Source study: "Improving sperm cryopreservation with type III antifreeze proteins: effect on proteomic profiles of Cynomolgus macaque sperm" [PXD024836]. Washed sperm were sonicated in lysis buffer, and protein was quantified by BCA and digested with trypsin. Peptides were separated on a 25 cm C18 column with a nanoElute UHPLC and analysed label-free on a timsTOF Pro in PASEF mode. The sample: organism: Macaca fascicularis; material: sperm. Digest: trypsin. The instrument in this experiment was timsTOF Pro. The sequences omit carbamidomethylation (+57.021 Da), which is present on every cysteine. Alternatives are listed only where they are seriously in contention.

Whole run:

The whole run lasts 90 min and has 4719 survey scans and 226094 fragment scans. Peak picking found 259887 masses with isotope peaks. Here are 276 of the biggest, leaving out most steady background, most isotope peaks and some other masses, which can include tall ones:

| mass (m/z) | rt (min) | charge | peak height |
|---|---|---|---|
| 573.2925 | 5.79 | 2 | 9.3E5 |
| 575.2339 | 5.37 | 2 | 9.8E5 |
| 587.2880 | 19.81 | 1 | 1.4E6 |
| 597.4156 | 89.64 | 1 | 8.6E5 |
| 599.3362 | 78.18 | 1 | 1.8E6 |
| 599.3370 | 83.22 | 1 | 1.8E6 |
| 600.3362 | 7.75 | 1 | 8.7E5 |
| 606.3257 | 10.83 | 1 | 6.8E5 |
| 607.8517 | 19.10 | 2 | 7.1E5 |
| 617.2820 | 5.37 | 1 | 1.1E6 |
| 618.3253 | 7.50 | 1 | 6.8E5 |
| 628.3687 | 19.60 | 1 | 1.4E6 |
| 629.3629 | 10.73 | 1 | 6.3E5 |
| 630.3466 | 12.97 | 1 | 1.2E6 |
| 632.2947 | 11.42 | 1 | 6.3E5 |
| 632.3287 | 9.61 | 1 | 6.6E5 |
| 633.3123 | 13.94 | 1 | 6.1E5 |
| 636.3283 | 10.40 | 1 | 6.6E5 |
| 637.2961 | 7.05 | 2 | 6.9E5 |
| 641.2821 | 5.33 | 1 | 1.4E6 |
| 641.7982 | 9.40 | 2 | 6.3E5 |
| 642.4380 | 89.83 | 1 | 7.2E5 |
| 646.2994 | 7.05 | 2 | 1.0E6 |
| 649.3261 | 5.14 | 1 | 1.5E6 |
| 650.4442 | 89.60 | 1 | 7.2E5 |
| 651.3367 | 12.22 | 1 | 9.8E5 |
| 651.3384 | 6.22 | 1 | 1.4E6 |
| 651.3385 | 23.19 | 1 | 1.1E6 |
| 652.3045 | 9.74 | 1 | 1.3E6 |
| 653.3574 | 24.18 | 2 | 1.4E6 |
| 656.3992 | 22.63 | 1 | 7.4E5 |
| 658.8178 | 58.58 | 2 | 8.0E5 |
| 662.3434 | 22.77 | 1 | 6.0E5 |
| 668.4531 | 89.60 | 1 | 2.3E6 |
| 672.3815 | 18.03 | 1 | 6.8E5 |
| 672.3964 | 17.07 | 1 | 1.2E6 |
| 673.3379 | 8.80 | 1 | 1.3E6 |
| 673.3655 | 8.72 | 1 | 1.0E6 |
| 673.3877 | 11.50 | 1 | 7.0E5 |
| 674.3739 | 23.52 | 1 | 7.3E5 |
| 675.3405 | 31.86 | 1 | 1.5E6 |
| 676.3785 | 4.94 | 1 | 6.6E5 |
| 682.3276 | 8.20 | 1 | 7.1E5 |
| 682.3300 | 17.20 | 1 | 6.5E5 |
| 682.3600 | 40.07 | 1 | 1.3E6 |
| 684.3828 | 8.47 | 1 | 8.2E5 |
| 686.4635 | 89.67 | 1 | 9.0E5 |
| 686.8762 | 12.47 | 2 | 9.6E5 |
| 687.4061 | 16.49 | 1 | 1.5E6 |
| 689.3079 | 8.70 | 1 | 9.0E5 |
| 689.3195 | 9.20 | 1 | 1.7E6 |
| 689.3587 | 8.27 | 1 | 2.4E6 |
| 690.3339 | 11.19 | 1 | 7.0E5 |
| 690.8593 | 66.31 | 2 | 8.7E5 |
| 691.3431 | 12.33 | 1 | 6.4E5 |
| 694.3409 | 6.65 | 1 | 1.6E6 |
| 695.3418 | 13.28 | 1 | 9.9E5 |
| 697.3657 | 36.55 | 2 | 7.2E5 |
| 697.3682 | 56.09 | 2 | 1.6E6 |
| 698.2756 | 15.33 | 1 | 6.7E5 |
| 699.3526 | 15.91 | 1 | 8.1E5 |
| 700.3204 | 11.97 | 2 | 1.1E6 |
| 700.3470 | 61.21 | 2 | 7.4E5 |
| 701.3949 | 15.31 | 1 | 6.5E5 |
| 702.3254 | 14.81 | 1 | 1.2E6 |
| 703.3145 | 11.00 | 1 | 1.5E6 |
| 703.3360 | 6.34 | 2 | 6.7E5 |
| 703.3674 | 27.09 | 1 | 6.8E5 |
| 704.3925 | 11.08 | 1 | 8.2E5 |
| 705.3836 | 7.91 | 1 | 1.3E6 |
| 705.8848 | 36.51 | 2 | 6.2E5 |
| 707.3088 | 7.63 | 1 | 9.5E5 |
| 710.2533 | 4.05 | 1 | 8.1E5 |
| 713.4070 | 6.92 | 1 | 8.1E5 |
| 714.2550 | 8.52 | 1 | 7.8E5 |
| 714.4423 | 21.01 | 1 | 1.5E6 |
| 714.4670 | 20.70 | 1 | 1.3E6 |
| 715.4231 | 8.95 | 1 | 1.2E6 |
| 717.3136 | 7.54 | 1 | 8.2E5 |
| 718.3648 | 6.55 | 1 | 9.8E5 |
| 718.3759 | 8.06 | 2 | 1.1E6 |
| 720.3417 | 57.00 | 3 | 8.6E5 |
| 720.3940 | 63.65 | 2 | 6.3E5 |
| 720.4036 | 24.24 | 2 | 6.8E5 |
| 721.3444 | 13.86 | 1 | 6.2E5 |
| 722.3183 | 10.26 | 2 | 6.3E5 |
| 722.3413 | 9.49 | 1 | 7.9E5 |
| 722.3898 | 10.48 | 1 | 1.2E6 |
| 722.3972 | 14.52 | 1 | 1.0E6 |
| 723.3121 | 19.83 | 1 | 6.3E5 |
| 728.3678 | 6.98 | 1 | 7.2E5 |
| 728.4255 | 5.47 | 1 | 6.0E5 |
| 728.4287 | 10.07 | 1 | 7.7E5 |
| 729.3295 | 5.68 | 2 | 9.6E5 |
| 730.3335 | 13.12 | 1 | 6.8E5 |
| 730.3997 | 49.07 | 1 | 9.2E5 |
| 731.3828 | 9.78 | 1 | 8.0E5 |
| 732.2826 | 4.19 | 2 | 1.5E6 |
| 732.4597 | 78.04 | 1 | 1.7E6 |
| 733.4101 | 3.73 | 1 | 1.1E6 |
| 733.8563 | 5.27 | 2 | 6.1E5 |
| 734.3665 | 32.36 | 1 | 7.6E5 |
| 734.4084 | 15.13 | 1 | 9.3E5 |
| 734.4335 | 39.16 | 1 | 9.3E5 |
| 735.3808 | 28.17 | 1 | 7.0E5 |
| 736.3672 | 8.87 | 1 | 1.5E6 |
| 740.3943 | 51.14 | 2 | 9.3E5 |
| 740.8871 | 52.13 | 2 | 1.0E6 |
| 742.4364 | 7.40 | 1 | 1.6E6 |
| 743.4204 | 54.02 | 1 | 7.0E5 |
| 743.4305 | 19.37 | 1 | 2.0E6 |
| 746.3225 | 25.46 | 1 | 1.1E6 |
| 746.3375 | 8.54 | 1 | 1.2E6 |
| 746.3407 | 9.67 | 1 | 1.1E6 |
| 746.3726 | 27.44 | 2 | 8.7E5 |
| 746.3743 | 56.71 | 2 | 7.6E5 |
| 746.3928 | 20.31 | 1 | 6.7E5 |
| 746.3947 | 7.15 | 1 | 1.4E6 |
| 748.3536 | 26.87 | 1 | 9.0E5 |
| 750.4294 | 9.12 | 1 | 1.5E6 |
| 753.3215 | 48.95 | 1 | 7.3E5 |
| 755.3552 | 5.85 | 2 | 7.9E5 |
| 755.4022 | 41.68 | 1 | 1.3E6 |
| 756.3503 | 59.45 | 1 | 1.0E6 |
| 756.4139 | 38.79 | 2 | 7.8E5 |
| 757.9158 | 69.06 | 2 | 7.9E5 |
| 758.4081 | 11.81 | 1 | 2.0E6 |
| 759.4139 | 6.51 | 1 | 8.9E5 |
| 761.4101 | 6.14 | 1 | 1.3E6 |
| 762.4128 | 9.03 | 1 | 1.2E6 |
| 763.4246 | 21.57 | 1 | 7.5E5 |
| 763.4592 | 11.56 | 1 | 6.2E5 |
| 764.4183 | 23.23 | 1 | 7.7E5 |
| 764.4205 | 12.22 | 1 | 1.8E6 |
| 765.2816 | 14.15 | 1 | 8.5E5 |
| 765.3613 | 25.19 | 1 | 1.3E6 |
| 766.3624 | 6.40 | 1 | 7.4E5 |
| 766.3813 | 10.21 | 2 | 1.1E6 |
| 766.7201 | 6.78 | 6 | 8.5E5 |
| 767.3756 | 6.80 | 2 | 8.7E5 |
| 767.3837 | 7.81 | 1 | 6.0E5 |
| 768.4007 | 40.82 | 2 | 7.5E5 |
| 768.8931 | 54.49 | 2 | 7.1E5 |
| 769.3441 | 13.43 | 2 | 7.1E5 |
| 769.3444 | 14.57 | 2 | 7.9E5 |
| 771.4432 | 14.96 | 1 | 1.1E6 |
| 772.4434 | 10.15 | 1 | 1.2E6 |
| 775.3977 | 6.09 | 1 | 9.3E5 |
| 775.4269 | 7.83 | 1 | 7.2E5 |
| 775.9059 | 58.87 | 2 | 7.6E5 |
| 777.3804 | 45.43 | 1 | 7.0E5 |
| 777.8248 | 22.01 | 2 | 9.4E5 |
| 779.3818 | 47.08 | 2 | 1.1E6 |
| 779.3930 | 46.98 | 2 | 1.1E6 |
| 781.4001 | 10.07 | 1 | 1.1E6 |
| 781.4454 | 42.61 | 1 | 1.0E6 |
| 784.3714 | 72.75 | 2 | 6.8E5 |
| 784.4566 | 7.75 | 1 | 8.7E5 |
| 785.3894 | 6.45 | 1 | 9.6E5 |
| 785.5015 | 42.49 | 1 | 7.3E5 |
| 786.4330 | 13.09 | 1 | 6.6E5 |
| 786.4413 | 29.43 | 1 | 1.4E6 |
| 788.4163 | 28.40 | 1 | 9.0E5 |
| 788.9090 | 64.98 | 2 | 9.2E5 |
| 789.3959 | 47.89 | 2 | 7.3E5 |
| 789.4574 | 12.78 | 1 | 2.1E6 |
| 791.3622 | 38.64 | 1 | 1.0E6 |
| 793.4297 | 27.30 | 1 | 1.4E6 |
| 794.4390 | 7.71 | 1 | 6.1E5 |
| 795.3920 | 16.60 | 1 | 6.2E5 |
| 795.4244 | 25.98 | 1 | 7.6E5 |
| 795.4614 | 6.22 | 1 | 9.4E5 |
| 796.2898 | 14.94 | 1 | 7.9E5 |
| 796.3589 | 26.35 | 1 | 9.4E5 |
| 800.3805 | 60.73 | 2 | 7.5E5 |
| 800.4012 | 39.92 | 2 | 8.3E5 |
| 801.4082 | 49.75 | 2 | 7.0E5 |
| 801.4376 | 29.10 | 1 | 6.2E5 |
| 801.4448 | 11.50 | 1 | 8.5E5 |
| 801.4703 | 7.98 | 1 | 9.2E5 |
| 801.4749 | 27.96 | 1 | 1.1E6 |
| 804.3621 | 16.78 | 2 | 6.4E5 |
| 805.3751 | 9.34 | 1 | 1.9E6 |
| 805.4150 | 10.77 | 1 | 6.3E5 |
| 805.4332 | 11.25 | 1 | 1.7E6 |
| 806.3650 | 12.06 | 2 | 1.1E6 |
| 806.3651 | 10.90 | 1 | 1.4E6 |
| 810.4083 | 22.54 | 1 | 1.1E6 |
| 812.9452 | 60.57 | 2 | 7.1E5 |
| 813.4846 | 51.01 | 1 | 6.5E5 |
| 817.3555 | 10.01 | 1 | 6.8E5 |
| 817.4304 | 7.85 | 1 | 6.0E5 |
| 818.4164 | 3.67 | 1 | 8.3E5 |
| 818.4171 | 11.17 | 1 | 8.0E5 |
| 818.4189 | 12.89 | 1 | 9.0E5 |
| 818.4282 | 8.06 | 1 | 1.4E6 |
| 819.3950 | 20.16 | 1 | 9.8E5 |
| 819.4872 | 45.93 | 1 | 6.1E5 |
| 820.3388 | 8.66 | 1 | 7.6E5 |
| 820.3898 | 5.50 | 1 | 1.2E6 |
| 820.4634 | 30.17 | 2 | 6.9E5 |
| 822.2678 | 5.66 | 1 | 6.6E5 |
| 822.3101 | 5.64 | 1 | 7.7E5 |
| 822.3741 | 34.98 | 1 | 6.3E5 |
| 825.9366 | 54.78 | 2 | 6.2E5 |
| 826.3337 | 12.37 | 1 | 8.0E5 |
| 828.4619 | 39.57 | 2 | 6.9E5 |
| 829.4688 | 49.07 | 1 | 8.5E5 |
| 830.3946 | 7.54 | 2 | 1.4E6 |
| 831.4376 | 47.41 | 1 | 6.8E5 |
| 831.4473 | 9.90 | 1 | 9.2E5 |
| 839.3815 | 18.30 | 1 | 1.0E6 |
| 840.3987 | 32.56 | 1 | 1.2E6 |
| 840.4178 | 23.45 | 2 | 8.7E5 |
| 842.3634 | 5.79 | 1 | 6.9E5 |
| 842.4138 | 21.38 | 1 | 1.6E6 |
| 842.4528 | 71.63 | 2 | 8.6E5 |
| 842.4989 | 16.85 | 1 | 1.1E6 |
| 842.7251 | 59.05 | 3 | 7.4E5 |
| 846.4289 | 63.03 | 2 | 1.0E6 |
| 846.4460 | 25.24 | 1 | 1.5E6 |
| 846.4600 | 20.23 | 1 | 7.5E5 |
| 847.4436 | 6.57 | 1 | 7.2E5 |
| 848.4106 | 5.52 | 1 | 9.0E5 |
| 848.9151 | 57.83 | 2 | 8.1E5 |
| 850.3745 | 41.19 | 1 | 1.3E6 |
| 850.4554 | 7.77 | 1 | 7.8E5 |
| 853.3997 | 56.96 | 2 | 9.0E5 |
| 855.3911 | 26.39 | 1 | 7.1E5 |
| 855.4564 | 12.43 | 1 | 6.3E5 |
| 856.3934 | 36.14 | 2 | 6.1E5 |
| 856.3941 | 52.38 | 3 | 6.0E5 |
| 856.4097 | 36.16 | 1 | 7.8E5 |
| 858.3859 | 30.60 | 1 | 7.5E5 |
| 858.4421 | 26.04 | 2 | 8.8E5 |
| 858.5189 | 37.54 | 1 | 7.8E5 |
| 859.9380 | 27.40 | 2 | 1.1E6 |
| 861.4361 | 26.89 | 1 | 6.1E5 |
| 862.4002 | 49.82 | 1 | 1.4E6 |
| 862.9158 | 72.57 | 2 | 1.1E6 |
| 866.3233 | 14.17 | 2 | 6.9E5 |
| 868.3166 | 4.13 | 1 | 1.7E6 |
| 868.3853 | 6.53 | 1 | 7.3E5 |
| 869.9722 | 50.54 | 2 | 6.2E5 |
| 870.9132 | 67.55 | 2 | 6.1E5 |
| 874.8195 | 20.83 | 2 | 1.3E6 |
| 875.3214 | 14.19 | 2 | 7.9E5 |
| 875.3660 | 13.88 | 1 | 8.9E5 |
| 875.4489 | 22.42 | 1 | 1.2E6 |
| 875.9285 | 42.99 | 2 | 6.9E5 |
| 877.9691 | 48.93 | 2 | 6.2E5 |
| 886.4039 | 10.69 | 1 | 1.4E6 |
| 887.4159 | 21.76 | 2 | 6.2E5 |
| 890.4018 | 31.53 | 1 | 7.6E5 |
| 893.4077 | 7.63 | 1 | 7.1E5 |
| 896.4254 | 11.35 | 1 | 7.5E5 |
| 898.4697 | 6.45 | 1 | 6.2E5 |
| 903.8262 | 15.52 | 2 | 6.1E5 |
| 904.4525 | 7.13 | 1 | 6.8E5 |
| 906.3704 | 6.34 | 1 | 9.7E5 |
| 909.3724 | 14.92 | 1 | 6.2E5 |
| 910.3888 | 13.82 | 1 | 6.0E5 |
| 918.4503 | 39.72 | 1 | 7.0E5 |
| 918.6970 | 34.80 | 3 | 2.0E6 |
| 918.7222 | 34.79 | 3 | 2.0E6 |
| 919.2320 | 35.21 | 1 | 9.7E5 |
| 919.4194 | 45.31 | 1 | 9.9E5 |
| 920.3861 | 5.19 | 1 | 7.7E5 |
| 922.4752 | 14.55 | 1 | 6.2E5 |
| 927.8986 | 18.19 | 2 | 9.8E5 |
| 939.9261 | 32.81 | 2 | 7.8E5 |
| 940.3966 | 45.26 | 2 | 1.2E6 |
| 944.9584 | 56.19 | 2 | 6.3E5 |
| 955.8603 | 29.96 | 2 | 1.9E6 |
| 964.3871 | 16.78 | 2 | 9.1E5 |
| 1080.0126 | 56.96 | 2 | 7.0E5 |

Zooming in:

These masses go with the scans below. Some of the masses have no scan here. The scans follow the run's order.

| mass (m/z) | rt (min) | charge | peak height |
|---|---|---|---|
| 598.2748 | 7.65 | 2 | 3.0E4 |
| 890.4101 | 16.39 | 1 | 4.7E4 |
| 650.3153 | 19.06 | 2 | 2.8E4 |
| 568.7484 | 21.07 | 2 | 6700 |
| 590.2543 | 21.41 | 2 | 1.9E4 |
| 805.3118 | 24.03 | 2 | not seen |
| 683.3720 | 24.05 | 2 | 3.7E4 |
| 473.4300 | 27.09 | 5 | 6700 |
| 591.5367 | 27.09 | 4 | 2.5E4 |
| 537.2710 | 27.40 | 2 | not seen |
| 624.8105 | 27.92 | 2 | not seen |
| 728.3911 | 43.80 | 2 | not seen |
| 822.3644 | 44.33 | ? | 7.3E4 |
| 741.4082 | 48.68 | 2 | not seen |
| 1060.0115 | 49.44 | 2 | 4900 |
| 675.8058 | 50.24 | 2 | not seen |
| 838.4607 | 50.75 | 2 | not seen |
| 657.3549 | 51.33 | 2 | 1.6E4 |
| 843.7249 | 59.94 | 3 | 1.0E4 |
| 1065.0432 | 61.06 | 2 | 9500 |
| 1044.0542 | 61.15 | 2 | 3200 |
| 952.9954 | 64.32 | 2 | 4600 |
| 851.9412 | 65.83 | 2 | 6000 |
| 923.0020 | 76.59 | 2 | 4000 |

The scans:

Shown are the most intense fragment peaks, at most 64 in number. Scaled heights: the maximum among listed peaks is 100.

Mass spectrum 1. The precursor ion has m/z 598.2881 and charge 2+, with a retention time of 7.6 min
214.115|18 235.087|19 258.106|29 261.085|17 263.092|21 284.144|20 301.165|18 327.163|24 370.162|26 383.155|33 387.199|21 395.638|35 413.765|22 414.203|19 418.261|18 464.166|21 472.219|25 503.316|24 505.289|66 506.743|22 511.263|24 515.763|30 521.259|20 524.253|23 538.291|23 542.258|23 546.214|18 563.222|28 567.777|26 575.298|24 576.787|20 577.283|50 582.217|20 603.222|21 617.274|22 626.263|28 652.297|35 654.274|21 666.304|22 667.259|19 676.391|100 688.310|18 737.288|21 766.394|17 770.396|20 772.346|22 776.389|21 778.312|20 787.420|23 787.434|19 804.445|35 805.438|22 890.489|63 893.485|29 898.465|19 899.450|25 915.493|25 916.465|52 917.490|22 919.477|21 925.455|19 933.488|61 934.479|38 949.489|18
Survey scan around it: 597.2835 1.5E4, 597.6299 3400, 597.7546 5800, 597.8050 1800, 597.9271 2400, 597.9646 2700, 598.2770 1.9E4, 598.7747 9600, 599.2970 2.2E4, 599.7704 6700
Fragment matches: [(418.26, "y4"), (505.29, "y5"), (676.39, "y6"), (804.45, "y7"), (933.49, "y8"), (778.31, "b6"), (787.42, "y7-NH3"), (916.47, "y8-NH3"), (524.25, "y9-NH3 2+"), (235.09, "a2")]
Possible sequences: {"MMEQK(carb)STAVK": "90%"}

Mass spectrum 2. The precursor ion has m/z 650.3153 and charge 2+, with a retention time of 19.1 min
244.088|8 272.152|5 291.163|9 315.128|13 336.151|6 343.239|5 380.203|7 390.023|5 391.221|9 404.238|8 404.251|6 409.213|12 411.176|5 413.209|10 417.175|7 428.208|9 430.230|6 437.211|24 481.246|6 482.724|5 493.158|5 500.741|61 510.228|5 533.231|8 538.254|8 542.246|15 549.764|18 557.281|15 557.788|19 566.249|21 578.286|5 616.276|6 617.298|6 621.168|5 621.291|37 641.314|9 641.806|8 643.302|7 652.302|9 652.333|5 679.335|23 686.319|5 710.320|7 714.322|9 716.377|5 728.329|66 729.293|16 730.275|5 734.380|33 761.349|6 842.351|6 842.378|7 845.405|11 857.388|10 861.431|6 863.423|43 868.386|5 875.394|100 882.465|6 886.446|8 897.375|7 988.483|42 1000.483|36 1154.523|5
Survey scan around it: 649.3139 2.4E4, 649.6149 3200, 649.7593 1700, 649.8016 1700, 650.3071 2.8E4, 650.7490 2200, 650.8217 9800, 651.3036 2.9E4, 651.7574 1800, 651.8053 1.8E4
Fragment matches: [(291.16, "y3"), (404.25, "y4"), (621.29, "y6"), (734.38, "y7"), (863.42, "y8"), (1000.48, "y9"), (500.74, "y9 2+"), (557.28, "y10 2+"), (437.21, "b4"), (566.25, "b5"), (679.34, "b6"), (716.38, "y7-H2O"), (845.41, "y8-H2O"), (409.21, "a4"), (538.25, "a5"), (641.31, "parent-H2O 2+"), (641.81, "parent-NH3 2+")]
Possible sequences: {"GEIHEIGCLSGK": "99%"}

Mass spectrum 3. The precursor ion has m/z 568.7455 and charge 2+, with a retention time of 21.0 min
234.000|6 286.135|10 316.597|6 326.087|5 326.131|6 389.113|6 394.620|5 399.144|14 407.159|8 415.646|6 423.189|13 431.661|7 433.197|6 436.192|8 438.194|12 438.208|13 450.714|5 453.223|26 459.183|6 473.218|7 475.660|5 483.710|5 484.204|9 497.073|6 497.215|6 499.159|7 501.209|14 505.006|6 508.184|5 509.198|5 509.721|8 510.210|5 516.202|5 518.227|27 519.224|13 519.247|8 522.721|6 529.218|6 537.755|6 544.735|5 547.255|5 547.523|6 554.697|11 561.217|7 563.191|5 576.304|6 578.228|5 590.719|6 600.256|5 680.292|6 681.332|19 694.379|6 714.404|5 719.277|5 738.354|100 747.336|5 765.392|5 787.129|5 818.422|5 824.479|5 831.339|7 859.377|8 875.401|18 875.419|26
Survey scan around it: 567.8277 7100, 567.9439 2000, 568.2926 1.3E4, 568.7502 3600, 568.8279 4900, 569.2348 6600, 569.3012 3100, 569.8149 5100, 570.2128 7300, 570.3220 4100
Fragment matches: [(453.22, "y3"), (681.33, "y5"), (738.35, "y6"), (875.42, "y7"), (438.21, "y7 2+"), (518.23, "y8 2+"), (399.14, "b3"), (831.34, "b7"), (436.19, "y3-NH3"), (509.72, "y8-NH3 2+")]
Possible sequences: {"TCHGIDFMR": "99%"}

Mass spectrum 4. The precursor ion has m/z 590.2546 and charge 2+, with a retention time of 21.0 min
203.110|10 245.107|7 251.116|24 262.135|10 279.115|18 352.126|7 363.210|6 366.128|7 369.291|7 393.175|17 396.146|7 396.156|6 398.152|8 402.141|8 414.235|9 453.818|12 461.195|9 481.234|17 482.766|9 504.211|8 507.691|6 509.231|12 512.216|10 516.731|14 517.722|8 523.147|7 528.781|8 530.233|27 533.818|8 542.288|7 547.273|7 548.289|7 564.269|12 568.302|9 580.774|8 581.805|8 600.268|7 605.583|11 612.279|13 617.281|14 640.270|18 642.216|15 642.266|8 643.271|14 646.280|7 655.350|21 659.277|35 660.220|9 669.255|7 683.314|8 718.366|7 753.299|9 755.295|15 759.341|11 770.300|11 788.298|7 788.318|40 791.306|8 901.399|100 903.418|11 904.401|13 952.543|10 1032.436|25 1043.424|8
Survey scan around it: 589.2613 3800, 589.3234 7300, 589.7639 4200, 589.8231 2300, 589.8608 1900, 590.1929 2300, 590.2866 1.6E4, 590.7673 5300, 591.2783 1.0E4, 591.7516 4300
Fragment matches: [(262.14, "y2"), (393.18, "y3"), (530.23, "y4"), (659.28, "y5"), (788.32, "y6"), (901.40, "y7"), (1032.44, "y8"), (516.73, "y8 2+"), (279.12, "b2"), (245.11, "y2-NH3"), (512.22, "y4-H2O"), (770.30, "y6-H2O"), (251.12, "a2"), (396.15, "int EEH"), (509.23, "int LEEH")]
Possible sequences: {"FMLEEHMDK": "99%"}

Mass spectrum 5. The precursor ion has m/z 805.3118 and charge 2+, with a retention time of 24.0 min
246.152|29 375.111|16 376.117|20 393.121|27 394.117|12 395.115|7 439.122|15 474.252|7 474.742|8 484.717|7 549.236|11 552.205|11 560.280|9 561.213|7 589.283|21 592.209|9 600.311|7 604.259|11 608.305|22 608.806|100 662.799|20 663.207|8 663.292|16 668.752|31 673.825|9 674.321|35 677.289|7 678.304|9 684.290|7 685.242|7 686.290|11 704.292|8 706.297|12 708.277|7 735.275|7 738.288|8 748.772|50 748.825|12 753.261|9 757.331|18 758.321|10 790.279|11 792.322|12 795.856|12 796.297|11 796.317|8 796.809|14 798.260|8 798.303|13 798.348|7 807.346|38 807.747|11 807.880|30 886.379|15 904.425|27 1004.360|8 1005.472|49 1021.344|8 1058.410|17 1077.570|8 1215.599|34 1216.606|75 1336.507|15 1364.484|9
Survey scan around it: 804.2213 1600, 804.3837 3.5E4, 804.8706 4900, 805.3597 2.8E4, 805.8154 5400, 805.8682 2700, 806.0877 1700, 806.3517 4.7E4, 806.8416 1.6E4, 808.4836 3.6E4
Fragment matches: [(246.15, "y2"), (474.25, "y4"), (589.28, "y5"), (886.38, "y7"), (1058.41, "y9"), (1336.51, "y11"), (668.75, "y11 2+"), (748.77, "y12 2+"), (552.21, "b4"), (1021.34, "b8"), (1364.48, "b11"), (796.32, "parent-H2O 2+"), (796.81, "parent-NH3 2+")]
Possible sequences: {"ICYDGDCHDLDAR": "99%"}

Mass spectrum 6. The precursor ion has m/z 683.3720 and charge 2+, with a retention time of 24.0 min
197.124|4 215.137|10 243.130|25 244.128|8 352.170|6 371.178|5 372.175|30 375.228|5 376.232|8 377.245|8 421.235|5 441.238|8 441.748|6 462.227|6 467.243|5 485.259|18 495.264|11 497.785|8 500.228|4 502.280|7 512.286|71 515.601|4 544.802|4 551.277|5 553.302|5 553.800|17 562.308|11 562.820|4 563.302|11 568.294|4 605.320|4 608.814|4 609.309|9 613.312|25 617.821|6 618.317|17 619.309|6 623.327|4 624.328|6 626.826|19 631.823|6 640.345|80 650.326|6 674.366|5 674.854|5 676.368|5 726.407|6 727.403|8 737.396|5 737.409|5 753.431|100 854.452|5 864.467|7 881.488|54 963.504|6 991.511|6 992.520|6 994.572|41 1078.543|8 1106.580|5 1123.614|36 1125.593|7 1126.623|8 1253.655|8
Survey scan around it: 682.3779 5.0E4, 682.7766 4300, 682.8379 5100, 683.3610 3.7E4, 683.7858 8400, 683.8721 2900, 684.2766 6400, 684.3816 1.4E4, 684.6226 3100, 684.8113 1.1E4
Fragment matches: [(375.23, "y3"), (512.29, "y4"), (640.35, "y5"), (753.43, "y6"), (881.49, "y7"), (441.24, "y7 2+"), (994.57, "y8"), (497.79, "y8 2+"), (1123.61, "y9"), (562.31, "y9 2+"), (626.83, "y10 2+"), (243.13, "b2"), (372.18, "b3"), (485.26, "b4"), (613.31, "b5"), (726.41, "b6"), (854.45, "b7"), (991.51, "b8"), (1078.54, "b9"), (495.26, "y4-NH3"), (623.33, "y5-NH3"), (864.47, "y7-NH3"), (1106.58, "y9-NH3"), (553.30, "y9-H2O 2+"), (553.80, "y9-NH3 2+"), (617.82, "y10-H2O 2+"), (618.32, "y10-NH3 2+"), (467.24, "b4-H2O"), (215.14, "a2"), (674.37, "parent-H2O 2+"), (674.85, "parent-NH3 2+"), (500.23, "int EELQ"), (992.52, "b8 M+1")]
Possible sequences: {"LEELQLQHSLR": "99%"}

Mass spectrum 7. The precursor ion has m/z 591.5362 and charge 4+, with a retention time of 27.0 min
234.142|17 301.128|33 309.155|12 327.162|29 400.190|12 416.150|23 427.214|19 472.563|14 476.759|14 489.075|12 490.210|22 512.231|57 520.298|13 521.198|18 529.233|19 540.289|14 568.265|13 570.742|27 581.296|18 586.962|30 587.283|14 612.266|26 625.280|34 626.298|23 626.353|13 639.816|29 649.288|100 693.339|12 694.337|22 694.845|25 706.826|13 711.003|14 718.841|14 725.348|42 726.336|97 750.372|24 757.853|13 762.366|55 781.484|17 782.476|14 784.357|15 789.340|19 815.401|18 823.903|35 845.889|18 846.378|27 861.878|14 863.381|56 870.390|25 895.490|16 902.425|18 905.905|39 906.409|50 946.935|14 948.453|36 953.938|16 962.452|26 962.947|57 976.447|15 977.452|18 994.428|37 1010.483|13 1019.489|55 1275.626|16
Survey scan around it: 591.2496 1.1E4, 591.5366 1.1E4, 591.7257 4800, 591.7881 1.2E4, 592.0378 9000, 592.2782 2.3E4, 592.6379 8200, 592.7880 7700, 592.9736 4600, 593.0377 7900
Fragment matches: [(234.14, "y2"), (512.23, "y4"), (649.29, "y5"), (762.37, "y6"), (948.45, "y7"), (784.36, "y12 2+"), (870.39, "y14 2+"), (905.91, "y15 2+"), (962.45, "y16 2+"), (327.16, "b3"), (476.76, "b9 2+"), (639.82, "b12 2+"), (472.56, "b13 3+"), (861.88, "y14-NH3 2+"), (953.94, "y16-NH3 2+"), (1010.48, "y17-NH3 2+"), (309.16, "b3-H2O"), (587.28, "parent-NH3 4+"), (400.19, "int AGDR"), (416.15, "int HYD"), (529.23, "int LHYD"), (906.41, "y15 2+ M+1"), (962.95, "y16 2+ M+1")]
Possible sequences: {"PTQIIAGDRPDNHWLHYDSK": "99%"}

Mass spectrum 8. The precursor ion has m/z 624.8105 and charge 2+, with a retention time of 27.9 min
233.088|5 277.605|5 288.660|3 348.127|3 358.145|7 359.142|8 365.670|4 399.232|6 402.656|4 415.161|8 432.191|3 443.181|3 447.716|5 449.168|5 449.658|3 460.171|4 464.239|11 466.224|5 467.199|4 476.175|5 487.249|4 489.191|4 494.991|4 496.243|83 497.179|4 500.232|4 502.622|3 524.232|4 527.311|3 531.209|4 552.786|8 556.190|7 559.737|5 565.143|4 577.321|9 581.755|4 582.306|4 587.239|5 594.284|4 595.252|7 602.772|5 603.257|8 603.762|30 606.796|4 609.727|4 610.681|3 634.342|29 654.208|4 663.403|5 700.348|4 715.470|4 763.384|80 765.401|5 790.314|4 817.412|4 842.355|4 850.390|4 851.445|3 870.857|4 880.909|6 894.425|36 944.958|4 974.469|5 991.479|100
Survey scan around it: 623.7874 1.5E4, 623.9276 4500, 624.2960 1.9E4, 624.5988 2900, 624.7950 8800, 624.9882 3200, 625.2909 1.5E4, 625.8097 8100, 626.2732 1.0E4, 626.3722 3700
Fragment matches: [(464.24, "y4"), (577.32, "y5"), (634.34, "y6"), (763.38, "y7"), (894.43, "y8"), (447.72, "y8 2+"), (991.48, "y9"), (496.24, "y9 2+"), (552.79, "y10 2+"), (415.16, "int PMEG")]
Possible sequences: {"GSIPMEGLTTSR": "99%"}

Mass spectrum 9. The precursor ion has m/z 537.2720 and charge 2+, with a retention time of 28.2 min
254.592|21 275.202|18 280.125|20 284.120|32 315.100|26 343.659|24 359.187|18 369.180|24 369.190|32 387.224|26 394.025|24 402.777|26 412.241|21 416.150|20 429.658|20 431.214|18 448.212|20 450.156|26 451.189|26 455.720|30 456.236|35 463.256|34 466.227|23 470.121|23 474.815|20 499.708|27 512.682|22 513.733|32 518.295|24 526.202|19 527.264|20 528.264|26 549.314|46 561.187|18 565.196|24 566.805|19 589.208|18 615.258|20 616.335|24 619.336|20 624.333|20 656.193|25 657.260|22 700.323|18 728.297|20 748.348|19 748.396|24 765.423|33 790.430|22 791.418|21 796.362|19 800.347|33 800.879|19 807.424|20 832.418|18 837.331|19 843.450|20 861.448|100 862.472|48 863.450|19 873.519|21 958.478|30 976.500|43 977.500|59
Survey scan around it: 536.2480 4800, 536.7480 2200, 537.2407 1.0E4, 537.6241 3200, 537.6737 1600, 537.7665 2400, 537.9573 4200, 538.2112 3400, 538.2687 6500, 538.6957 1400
Fragment matches: [(275.20, "y2"), (790.43, "y7"), (861.45, "y8"), (976.50, "y9"), (284.12, "b3"), (728.30, "b7"), (843.45, "y8-H2O"), (958.48, "y9-H2O"), (466.23, "b5-H2O"), (528.26, "parent-H2O 2+")]
Possible sequences: {"PDASLEDAKK": "30%"}

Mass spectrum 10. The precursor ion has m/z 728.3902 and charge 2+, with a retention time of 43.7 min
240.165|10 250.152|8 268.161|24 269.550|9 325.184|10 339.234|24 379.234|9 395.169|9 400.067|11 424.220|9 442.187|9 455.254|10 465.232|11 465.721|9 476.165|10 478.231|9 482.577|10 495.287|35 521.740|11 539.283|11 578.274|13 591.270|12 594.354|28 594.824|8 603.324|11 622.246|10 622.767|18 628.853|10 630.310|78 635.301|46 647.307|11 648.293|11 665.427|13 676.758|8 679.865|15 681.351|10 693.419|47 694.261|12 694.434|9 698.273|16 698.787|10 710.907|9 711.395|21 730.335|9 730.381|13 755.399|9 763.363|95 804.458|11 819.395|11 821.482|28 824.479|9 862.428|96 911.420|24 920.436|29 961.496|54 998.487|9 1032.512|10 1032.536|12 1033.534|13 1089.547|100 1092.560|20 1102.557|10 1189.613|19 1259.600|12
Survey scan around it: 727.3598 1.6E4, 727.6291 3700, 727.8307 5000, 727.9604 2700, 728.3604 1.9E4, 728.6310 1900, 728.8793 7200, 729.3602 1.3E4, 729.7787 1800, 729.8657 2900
Fragment matches: [(578.27, "y5"), (635.30, "y6"), (763.36, "y7"), (862.43, "y8"), (961.50, "y9"), (1032.54, "y10"), (1089.55, "y11"), (594.82, "y12 2+"), (268.16, "b3"), (495.29, "b6"), (594.35, "b7"), (693.42, "b8"), (821.48, "b9"), (250.15, "b3-H2O"), (804.46, "b9-NH3"), (240.17, "a3"), (665.43, "a8"), (1033.53, "y10 M+1")]
Possible sequences: {"GPLVGAVVQGTNSTR": "99%"}

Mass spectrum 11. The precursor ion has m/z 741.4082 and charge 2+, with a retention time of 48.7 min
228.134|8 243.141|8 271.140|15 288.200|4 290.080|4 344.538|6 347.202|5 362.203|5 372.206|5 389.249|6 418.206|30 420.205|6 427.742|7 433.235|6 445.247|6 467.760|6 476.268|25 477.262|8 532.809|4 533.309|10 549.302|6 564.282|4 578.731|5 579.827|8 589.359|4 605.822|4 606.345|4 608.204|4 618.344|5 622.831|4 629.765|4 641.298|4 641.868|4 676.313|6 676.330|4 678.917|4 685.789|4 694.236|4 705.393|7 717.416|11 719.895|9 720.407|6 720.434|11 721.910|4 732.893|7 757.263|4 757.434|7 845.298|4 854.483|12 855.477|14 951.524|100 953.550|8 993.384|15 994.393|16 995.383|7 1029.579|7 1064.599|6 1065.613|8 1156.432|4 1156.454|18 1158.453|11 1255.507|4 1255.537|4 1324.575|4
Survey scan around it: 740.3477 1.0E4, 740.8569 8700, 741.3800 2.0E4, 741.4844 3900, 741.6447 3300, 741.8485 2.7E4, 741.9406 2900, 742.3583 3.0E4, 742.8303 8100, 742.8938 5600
Fragment matches: [(288.20, "y2"), (389.25, "y3"), (589.36, "y5"), (717.42, "y6"), (854.48, "y7"), (427.74, "y7 2+"), (951.52, "y8"), (476.27, "y8 2+"), (1064.60, "y9"), (532.81, "y9 2+"), (606.35, "y10 2+"), (641.87, "y11 2+"), (271.14, "b3"), (418.21, "b4"), (467.76, "y8-NH3 2+"), (243.14, "a3"), (732.89, "parent-NH3 2+")]
Possible sequences: {"(carb)-GVAFLPHQTVTIR": "85%"}

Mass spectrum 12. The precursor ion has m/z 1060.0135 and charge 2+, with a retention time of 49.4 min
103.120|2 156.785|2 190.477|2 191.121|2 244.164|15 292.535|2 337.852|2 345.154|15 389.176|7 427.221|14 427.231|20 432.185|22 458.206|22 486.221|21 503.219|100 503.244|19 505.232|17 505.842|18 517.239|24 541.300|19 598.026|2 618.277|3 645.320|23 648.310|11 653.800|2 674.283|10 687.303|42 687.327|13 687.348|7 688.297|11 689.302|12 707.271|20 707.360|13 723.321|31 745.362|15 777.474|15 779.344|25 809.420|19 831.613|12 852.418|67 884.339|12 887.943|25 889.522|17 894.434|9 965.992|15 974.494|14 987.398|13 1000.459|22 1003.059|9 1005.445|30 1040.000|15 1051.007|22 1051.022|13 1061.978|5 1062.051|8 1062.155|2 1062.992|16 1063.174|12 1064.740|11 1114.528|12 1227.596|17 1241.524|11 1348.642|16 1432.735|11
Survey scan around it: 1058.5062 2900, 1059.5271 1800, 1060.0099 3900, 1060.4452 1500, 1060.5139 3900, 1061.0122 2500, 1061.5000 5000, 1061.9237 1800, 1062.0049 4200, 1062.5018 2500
Fragment matches: [(244.16, "y2"), (745.36, "y7"), (1432.74, "y14"), (852.42, "y17 2+"), (887.94, "y18 2+"), (345.15, "b4"), (503.22, "b6"), (687.30, "b8"), (1114.53, "b13"), (1227.60, "b14"), (1051.02, "parent-H2O 2+")]
Possible sequences: {"GGMVASPSPSGSVLFTDEGVPK": "90%"}

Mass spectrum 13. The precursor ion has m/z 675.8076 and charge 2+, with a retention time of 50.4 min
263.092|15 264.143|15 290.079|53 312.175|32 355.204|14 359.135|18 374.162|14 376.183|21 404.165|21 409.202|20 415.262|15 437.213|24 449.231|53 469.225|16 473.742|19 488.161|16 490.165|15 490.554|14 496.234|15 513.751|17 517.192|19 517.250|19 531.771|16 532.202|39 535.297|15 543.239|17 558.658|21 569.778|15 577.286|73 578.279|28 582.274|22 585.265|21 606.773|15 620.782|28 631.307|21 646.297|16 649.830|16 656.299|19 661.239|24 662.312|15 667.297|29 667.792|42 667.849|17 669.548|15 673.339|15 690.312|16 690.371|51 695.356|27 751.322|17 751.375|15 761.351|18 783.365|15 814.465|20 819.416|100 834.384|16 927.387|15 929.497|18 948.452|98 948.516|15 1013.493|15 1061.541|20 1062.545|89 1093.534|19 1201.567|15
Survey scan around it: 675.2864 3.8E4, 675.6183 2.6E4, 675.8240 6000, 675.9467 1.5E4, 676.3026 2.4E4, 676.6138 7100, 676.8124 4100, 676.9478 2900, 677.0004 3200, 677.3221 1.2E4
Fragment matches: [(312.18, "y2"), (449.23, "y3"), (577.29, "y4"), (690.37, "y5"), (819.42, "y6"), (948.45, "y7"), (1061.54, "y8"), (290.08, "b2"), (532.20, "b4"), (661.24, "b5"), (673.34, "y5-NH3"), (667.30, "parent-NH3 2+"), (667.79, "parent-NH3 2+ M+1")]
Possible sequences: {"CELEELQHHR": "99%"}

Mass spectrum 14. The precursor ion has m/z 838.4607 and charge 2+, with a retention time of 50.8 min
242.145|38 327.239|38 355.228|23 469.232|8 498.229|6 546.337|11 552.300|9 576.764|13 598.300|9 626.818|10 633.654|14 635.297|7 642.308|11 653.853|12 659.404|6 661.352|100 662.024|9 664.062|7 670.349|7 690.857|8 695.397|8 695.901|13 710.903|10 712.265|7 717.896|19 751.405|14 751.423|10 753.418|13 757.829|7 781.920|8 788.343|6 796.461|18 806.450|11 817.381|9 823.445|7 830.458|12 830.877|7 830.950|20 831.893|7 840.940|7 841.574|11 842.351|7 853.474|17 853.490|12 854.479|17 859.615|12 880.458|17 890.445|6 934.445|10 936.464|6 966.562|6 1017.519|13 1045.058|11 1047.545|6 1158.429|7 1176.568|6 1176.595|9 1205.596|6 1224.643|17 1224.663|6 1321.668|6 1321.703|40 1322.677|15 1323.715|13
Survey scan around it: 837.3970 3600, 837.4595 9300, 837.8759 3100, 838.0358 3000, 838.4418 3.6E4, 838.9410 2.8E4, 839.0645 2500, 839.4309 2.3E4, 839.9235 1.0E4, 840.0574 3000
Fragment matches: [(659.40, "y6"), (796.46, "y7"), (853.49, "y8"), (966.56, "y9"), (1224.66, "y11"), (1321.70, "y12"), (661.35, "y12 2+"), (717.90, "y13 2+"), (753.42, "y14 2+"), (781.92, "y15 2+"), (242.15, "b3"), (355.23, "b4"), (823.45, "b8"), (880.46, "b9"), (1017.52, "b10"), (327.24, "a4")]
Possible sequences: {"IGAIPEEIGHLTGLQK": "99%"}

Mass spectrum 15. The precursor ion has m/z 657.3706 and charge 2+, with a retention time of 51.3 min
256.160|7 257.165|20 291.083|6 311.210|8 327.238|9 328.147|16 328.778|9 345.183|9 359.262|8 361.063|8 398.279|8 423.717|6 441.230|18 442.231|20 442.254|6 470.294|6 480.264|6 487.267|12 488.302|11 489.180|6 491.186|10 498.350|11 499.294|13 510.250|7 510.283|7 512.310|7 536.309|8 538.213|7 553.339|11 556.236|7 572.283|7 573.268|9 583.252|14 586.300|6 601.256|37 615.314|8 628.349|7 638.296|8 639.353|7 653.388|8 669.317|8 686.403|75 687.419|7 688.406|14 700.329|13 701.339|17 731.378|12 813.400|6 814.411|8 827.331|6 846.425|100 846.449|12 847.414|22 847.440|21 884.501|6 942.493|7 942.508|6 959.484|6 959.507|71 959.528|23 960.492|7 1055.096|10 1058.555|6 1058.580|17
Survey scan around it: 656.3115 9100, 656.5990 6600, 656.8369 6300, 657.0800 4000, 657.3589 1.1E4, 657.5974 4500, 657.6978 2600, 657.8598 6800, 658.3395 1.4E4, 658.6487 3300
Fragment matches: [(359.26, "y3"), (488.30, "y4"), (686.40, "y6"), (846.45, "y7"), (423.72, "y7 2+"), (959.53, "y8"), (480.26, "y8 2+"), (1058.58, "y9"), (256.16, "b3"), (628.35, "b6"), (470.29, "y4-H2O"), (942.49, "y8-NH3"), (328.15, "int PTE"), (441.23, "int PTEL")]
Possible sequences: {"AALVLCPTELVK": "99%"}

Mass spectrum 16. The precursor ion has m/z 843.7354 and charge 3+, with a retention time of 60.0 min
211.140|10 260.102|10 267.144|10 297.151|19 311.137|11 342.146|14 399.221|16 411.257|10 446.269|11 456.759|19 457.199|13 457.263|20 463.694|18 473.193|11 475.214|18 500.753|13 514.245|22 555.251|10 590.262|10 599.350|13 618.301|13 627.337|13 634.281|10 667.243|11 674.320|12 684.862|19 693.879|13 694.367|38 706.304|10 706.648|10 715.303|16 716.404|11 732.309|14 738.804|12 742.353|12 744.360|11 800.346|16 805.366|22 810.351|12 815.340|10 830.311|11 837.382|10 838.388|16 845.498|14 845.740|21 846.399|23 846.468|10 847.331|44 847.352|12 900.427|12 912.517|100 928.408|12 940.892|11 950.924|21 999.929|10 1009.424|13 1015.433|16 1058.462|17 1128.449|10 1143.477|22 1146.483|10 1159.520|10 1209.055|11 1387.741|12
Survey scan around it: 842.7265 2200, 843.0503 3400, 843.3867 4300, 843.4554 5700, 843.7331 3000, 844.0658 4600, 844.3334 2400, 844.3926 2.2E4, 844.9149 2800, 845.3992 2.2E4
Fragment matches: [(446.27, "y4"), (716.40, "y7"), (912.52, "y9"), (456.76, "y9 2+"), (693.88, "y13 2+"), (260.10, "b2"), (732.31, "b6"), (847.35, "b7"), (1015.43, "b9"), (1143.48, "b10"), (684.86, "y13-H2O 2+"), (342.15, "b3-NH3"), (555.25, "b5-NH3"), (715.30, "b6-NH3"), (830.31, "b7-NH3"), (297.15, "int PAQ"), (475.21, "int PETF"), (457.26, "y9 2+ M+1")]
Possible sequences: {"QMVNVCDPAQPETFPVAQALASR": "90%"}

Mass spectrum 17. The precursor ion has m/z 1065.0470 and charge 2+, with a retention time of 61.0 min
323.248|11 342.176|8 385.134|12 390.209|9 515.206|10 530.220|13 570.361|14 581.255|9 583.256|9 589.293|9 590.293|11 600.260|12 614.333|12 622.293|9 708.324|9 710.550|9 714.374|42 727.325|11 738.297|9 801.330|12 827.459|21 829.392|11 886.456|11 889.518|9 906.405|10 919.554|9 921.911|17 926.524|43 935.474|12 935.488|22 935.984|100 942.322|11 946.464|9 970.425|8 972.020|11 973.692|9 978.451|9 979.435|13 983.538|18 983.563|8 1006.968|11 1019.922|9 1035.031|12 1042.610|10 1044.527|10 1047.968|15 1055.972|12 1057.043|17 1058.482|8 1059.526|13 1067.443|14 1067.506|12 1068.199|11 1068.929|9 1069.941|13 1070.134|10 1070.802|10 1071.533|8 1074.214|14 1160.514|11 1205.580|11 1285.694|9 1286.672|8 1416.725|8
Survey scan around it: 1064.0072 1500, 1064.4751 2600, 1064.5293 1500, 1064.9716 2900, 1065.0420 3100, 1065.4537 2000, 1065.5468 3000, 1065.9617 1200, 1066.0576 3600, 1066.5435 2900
Fragment matches: [(390.21, "y3"), (589.29, "y5"), (1059.53, "y9"), (935.49, "y17 2+"), (714.37, "b7"), (827.46, "b8"), (926.52, "b9"), (983.56, "b10")]
Possible sequences: {"TSAPPFILVGSNVQEAQGWK": "60%"}

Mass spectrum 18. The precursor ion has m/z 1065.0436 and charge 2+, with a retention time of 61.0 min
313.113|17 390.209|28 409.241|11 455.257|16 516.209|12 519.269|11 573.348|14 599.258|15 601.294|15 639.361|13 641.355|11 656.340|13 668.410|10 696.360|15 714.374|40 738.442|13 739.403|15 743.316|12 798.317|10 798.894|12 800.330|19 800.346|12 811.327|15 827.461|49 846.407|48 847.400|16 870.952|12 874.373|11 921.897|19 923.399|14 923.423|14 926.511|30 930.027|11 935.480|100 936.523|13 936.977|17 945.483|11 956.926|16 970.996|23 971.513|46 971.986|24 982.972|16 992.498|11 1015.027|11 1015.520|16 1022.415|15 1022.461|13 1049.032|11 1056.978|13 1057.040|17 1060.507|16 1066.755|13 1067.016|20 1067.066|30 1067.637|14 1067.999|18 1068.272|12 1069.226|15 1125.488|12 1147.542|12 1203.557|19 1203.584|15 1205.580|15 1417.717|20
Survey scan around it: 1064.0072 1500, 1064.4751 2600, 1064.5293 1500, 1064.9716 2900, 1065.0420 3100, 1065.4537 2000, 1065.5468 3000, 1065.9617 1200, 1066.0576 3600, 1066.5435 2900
Fragment matches: [(390.21, "y3"), (846.41, "y7"), (945.48, "y8"), (1203.58, "y11"), (935.48, "y17 2+"), (971.00, "y18 2+"), (601.29, "b6"), (714.37, "b7"), (827.46, "b8"), (926.51, "b9"), (696.36, "b7-H2O")]
Possible sequences: {"TSAPPFILVGSNVQEAQGWK": "90%"}

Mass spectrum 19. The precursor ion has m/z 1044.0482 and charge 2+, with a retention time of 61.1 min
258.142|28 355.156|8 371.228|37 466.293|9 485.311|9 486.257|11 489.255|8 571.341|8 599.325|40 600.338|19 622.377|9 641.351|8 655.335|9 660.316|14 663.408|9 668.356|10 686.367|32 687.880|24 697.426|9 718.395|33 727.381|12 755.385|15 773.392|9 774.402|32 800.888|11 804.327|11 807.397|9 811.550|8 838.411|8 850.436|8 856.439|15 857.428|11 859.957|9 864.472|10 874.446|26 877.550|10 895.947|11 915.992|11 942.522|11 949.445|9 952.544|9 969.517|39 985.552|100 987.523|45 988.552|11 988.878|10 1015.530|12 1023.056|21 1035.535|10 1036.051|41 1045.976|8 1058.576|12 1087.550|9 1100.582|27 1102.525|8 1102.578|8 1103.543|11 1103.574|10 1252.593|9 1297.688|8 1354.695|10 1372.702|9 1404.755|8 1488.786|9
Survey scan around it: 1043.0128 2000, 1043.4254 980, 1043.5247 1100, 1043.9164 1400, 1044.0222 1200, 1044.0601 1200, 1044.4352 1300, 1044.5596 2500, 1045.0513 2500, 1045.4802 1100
Fragment matches: [(718.40, "y6"), (985.55, "y9"), (1100.58, "y10"), (1488.79, "y14"), (1015.53, "y19 2+"), (258.14, "b3"), (371.23, "b4"), (599.33, "b6"), (686.37, "b7"), (773.39, "b8"), (874.45, "b9"), (987.52, "b10"), (1102.58, "b11"), (857.43, "b17 2+"), (486.26, "y4-NH3"), (1297.69, "y12-NH3"), (850.44, "y16-NH3 2+"), (466.29, "b5-H2O"), (668.36, "b7-H2O"), (755.39, "b8-H2O"), (856.44, "b9-H2O"), (969.52, "b10-H2O"), (571.34, "a6"), (1035.54, "parent-NH3 2+"), (1103.57, "b11 M+1")]
Possible sequences: {"GSLLIDSSTIDPAVSKELAK(carb)": "20%", "GSLLIDSSTIDPAVSK(carb)ELAK": "15%"}

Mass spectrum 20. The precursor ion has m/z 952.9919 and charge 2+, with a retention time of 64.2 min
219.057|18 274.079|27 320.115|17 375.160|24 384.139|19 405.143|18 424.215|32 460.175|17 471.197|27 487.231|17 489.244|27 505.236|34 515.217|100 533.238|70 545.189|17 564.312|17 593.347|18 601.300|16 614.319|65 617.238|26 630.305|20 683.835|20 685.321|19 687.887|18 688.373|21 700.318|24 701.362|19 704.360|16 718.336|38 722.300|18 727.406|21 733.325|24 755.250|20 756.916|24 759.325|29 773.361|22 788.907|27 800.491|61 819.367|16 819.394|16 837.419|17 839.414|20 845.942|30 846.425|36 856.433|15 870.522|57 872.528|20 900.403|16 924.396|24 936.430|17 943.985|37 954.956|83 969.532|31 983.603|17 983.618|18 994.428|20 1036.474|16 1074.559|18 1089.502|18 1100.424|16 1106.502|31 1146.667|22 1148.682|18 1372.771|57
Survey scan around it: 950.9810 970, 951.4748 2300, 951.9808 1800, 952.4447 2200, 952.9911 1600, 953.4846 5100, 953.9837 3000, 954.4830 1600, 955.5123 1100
Fragment matches: [(870.52, "y8"), (983.62, "y9"), (1146.67, "y10"), (1372.77, "y12"), (845.94, "y15 2+"), (533.24, "b5"), (759.33, "b7"), (1106.50, "b10"), (756.92, "y14-H2O 2+"), (837.42, "y15-NH3 2+"), (515.22, "b5-H2O"), (943.99, "parent-H2O 2+")]
Possible sequences: {"TLCGTPEYLAPEIILSK": "55%"}

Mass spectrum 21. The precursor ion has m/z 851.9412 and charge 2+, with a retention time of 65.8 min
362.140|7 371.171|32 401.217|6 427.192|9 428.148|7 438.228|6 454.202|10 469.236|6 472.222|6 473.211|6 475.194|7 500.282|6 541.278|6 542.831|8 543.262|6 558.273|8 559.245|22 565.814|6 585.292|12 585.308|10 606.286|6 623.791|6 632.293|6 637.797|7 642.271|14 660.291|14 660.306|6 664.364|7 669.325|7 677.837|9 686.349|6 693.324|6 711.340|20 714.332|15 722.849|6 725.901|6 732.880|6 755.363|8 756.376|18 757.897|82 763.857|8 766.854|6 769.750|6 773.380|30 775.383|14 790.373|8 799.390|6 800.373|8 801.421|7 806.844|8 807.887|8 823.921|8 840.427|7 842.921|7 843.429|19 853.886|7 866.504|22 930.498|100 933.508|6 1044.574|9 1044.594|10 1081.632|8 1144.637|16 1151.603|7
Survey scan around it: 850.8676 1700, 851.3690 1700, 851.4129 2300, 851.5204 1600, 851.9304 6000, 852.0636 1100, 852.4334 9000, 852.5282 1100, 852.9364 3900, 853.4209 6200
Fragment matches: [(930.50, "y8"), (1144.64, "y10"), (757.90, "y13 2+"), (801.42, "y14 2+"), (559.25, "b5"), (660.31, "b6"), (773.38, "b7"), (866.50, "y8-CH4SO"), (725.90, "y13-CH4SO 2+"), (428.15, "b4-H2O"), (755.36, "b7-H2O"), (842.92, "parent-H2O 2+"), (843.43, "parent-NH3 2+"), (371.17, "int PCL"), (472.22, "int PCLT")]
Possible sequences: {"TSPCLTLPDVM(ox)LLAR": "65%"}

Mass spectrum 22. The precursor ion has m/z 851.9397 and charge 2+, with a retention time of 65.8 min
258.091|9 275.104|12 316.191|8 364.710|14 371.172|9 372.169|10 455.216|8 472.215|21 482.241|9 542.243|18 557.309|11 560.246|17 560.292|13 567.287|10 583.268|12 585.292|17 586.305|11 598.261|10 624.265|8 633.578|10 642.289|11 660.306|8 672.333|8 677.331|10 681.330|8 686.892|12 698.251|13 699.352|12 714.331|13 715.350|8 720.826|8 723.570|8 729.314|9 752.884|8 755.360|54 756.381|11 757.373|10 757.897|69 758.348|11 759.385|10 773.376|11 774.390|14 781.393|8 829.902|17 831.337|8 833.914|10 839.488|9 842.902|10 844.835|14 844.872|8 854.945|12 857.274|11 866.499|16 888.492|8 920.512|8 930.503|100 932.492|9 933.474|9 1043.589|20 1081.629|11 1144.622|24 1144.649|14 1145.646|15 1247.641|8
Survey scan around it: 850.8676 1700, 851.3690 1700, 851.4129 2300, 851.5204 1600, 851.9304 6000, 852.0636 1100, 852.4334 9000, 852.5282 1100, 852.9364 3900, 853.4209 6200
Fragment matches: [(930.50, "y8"), (1043.59, "y9"), (1144.65, "y10"), (757.90, "y13 2+"), (660.31, "b6"), (773.38, "b7"), (642.29, "b6-H2O"), (371.17, "int PCL"), (1145.65, "y10 M+1")]
Possible sequences: {"TSPCLTLPDVM(ox)LLAR": "75%"}

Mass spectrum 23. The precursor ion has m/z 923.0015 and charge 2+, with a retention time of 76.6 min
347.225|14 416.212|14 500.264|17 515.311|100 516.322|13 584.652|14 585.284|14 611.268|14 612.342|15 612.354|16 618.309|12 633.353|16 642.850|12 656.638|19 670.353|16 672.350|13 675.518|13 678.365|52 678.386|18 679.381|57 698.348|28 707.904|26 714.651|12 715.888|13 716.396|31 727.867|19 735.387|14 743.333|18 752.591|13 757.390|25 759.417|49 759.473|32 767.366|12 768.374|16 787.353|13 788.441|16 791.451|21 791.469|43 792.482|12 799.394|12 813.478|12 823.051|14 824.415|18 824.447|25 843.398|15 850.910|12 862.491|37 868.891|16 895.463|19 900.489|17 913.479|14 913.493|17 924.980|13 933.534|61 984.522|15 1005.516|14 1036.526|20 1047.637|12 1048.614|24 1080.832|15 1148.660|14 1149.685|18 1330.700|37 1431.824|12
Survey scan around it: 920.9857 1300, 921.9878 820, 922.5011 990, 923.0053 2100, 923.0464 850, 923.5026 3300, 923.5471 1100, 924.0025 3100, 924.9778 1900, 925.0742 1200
Fragment matches: [(347.23, "y3"), (515.31, "y5"), (678.39, "y6"), (791.47, "y7"), (862.49, "y8"), (933.53, "y9"), (715.89, "y13 2+"), (759.42, "y14 2+"), (698.35, "b6"), (799.39, "b7"), (1330.70, "b12"), (1036.53, "b10-H2O"), (670.35, "a6")]
Possible sequences: {"VVESPWTLAALYPALSK": "99%"}

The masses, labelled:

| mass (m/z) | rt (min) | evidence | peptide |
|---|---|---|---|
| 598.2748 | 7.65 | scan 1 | MMEQK(carb)STAVK |
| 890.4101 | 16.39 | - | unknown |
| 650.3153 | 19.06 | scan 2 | GEIHEIGCLSGK |
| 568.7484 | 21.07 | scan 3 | TCHGIDFMR |
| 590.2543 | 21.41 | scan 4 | FMLEEHMDK |
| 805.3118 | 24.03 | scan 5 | ICYDGDCHDLDAR |
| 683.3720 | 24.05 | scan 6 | LEELQLQHSLR |
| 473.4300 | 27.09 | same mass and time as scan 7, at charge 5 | PTQIIAGDRPDNHWLHYDSK |
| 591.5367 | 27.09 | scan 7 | PTQIIAGDRPDNHWLHYDSK |
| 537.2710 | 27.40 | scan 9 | PDASLEDAKK (only a guess) |
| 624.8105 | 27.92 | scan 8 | GSIPMEGLTTSR |
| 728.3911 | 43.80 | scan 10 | GPLVGAVVQGTNSTR |
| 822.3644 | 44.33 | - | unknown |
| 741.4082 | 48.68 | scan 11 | (carb)-GVAFLPHQTVTIR |
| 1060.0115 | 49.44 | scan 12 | GGMVASPSPSGSVLFTDEGVPK |
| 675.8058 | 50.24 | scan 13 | CELEELQHHR |
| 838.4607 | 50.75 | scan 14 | IGAIPEEIGHLTGLQK |
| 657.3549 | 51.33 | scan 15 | AALVLCPTELVK |
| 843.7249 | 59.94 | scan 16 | QMVNVCDPAQPETFPVAQALASR |
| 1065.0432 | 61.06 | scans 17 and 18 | TSAPPFILVGSNVQEAQGWK |
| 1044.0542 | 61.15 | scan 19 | GSLLIDSSTIDPAVSKELAK(carb) (only a guess) |
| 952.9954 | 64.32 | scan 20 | TLCGTPEYLAPEIILSK (uncertain) |
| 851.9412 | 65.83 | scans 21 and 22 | TSPCLTLPDVM(ox)LLAR (uncertain) |
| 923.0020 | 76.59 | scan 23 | VVESPWTLAALYPALSK |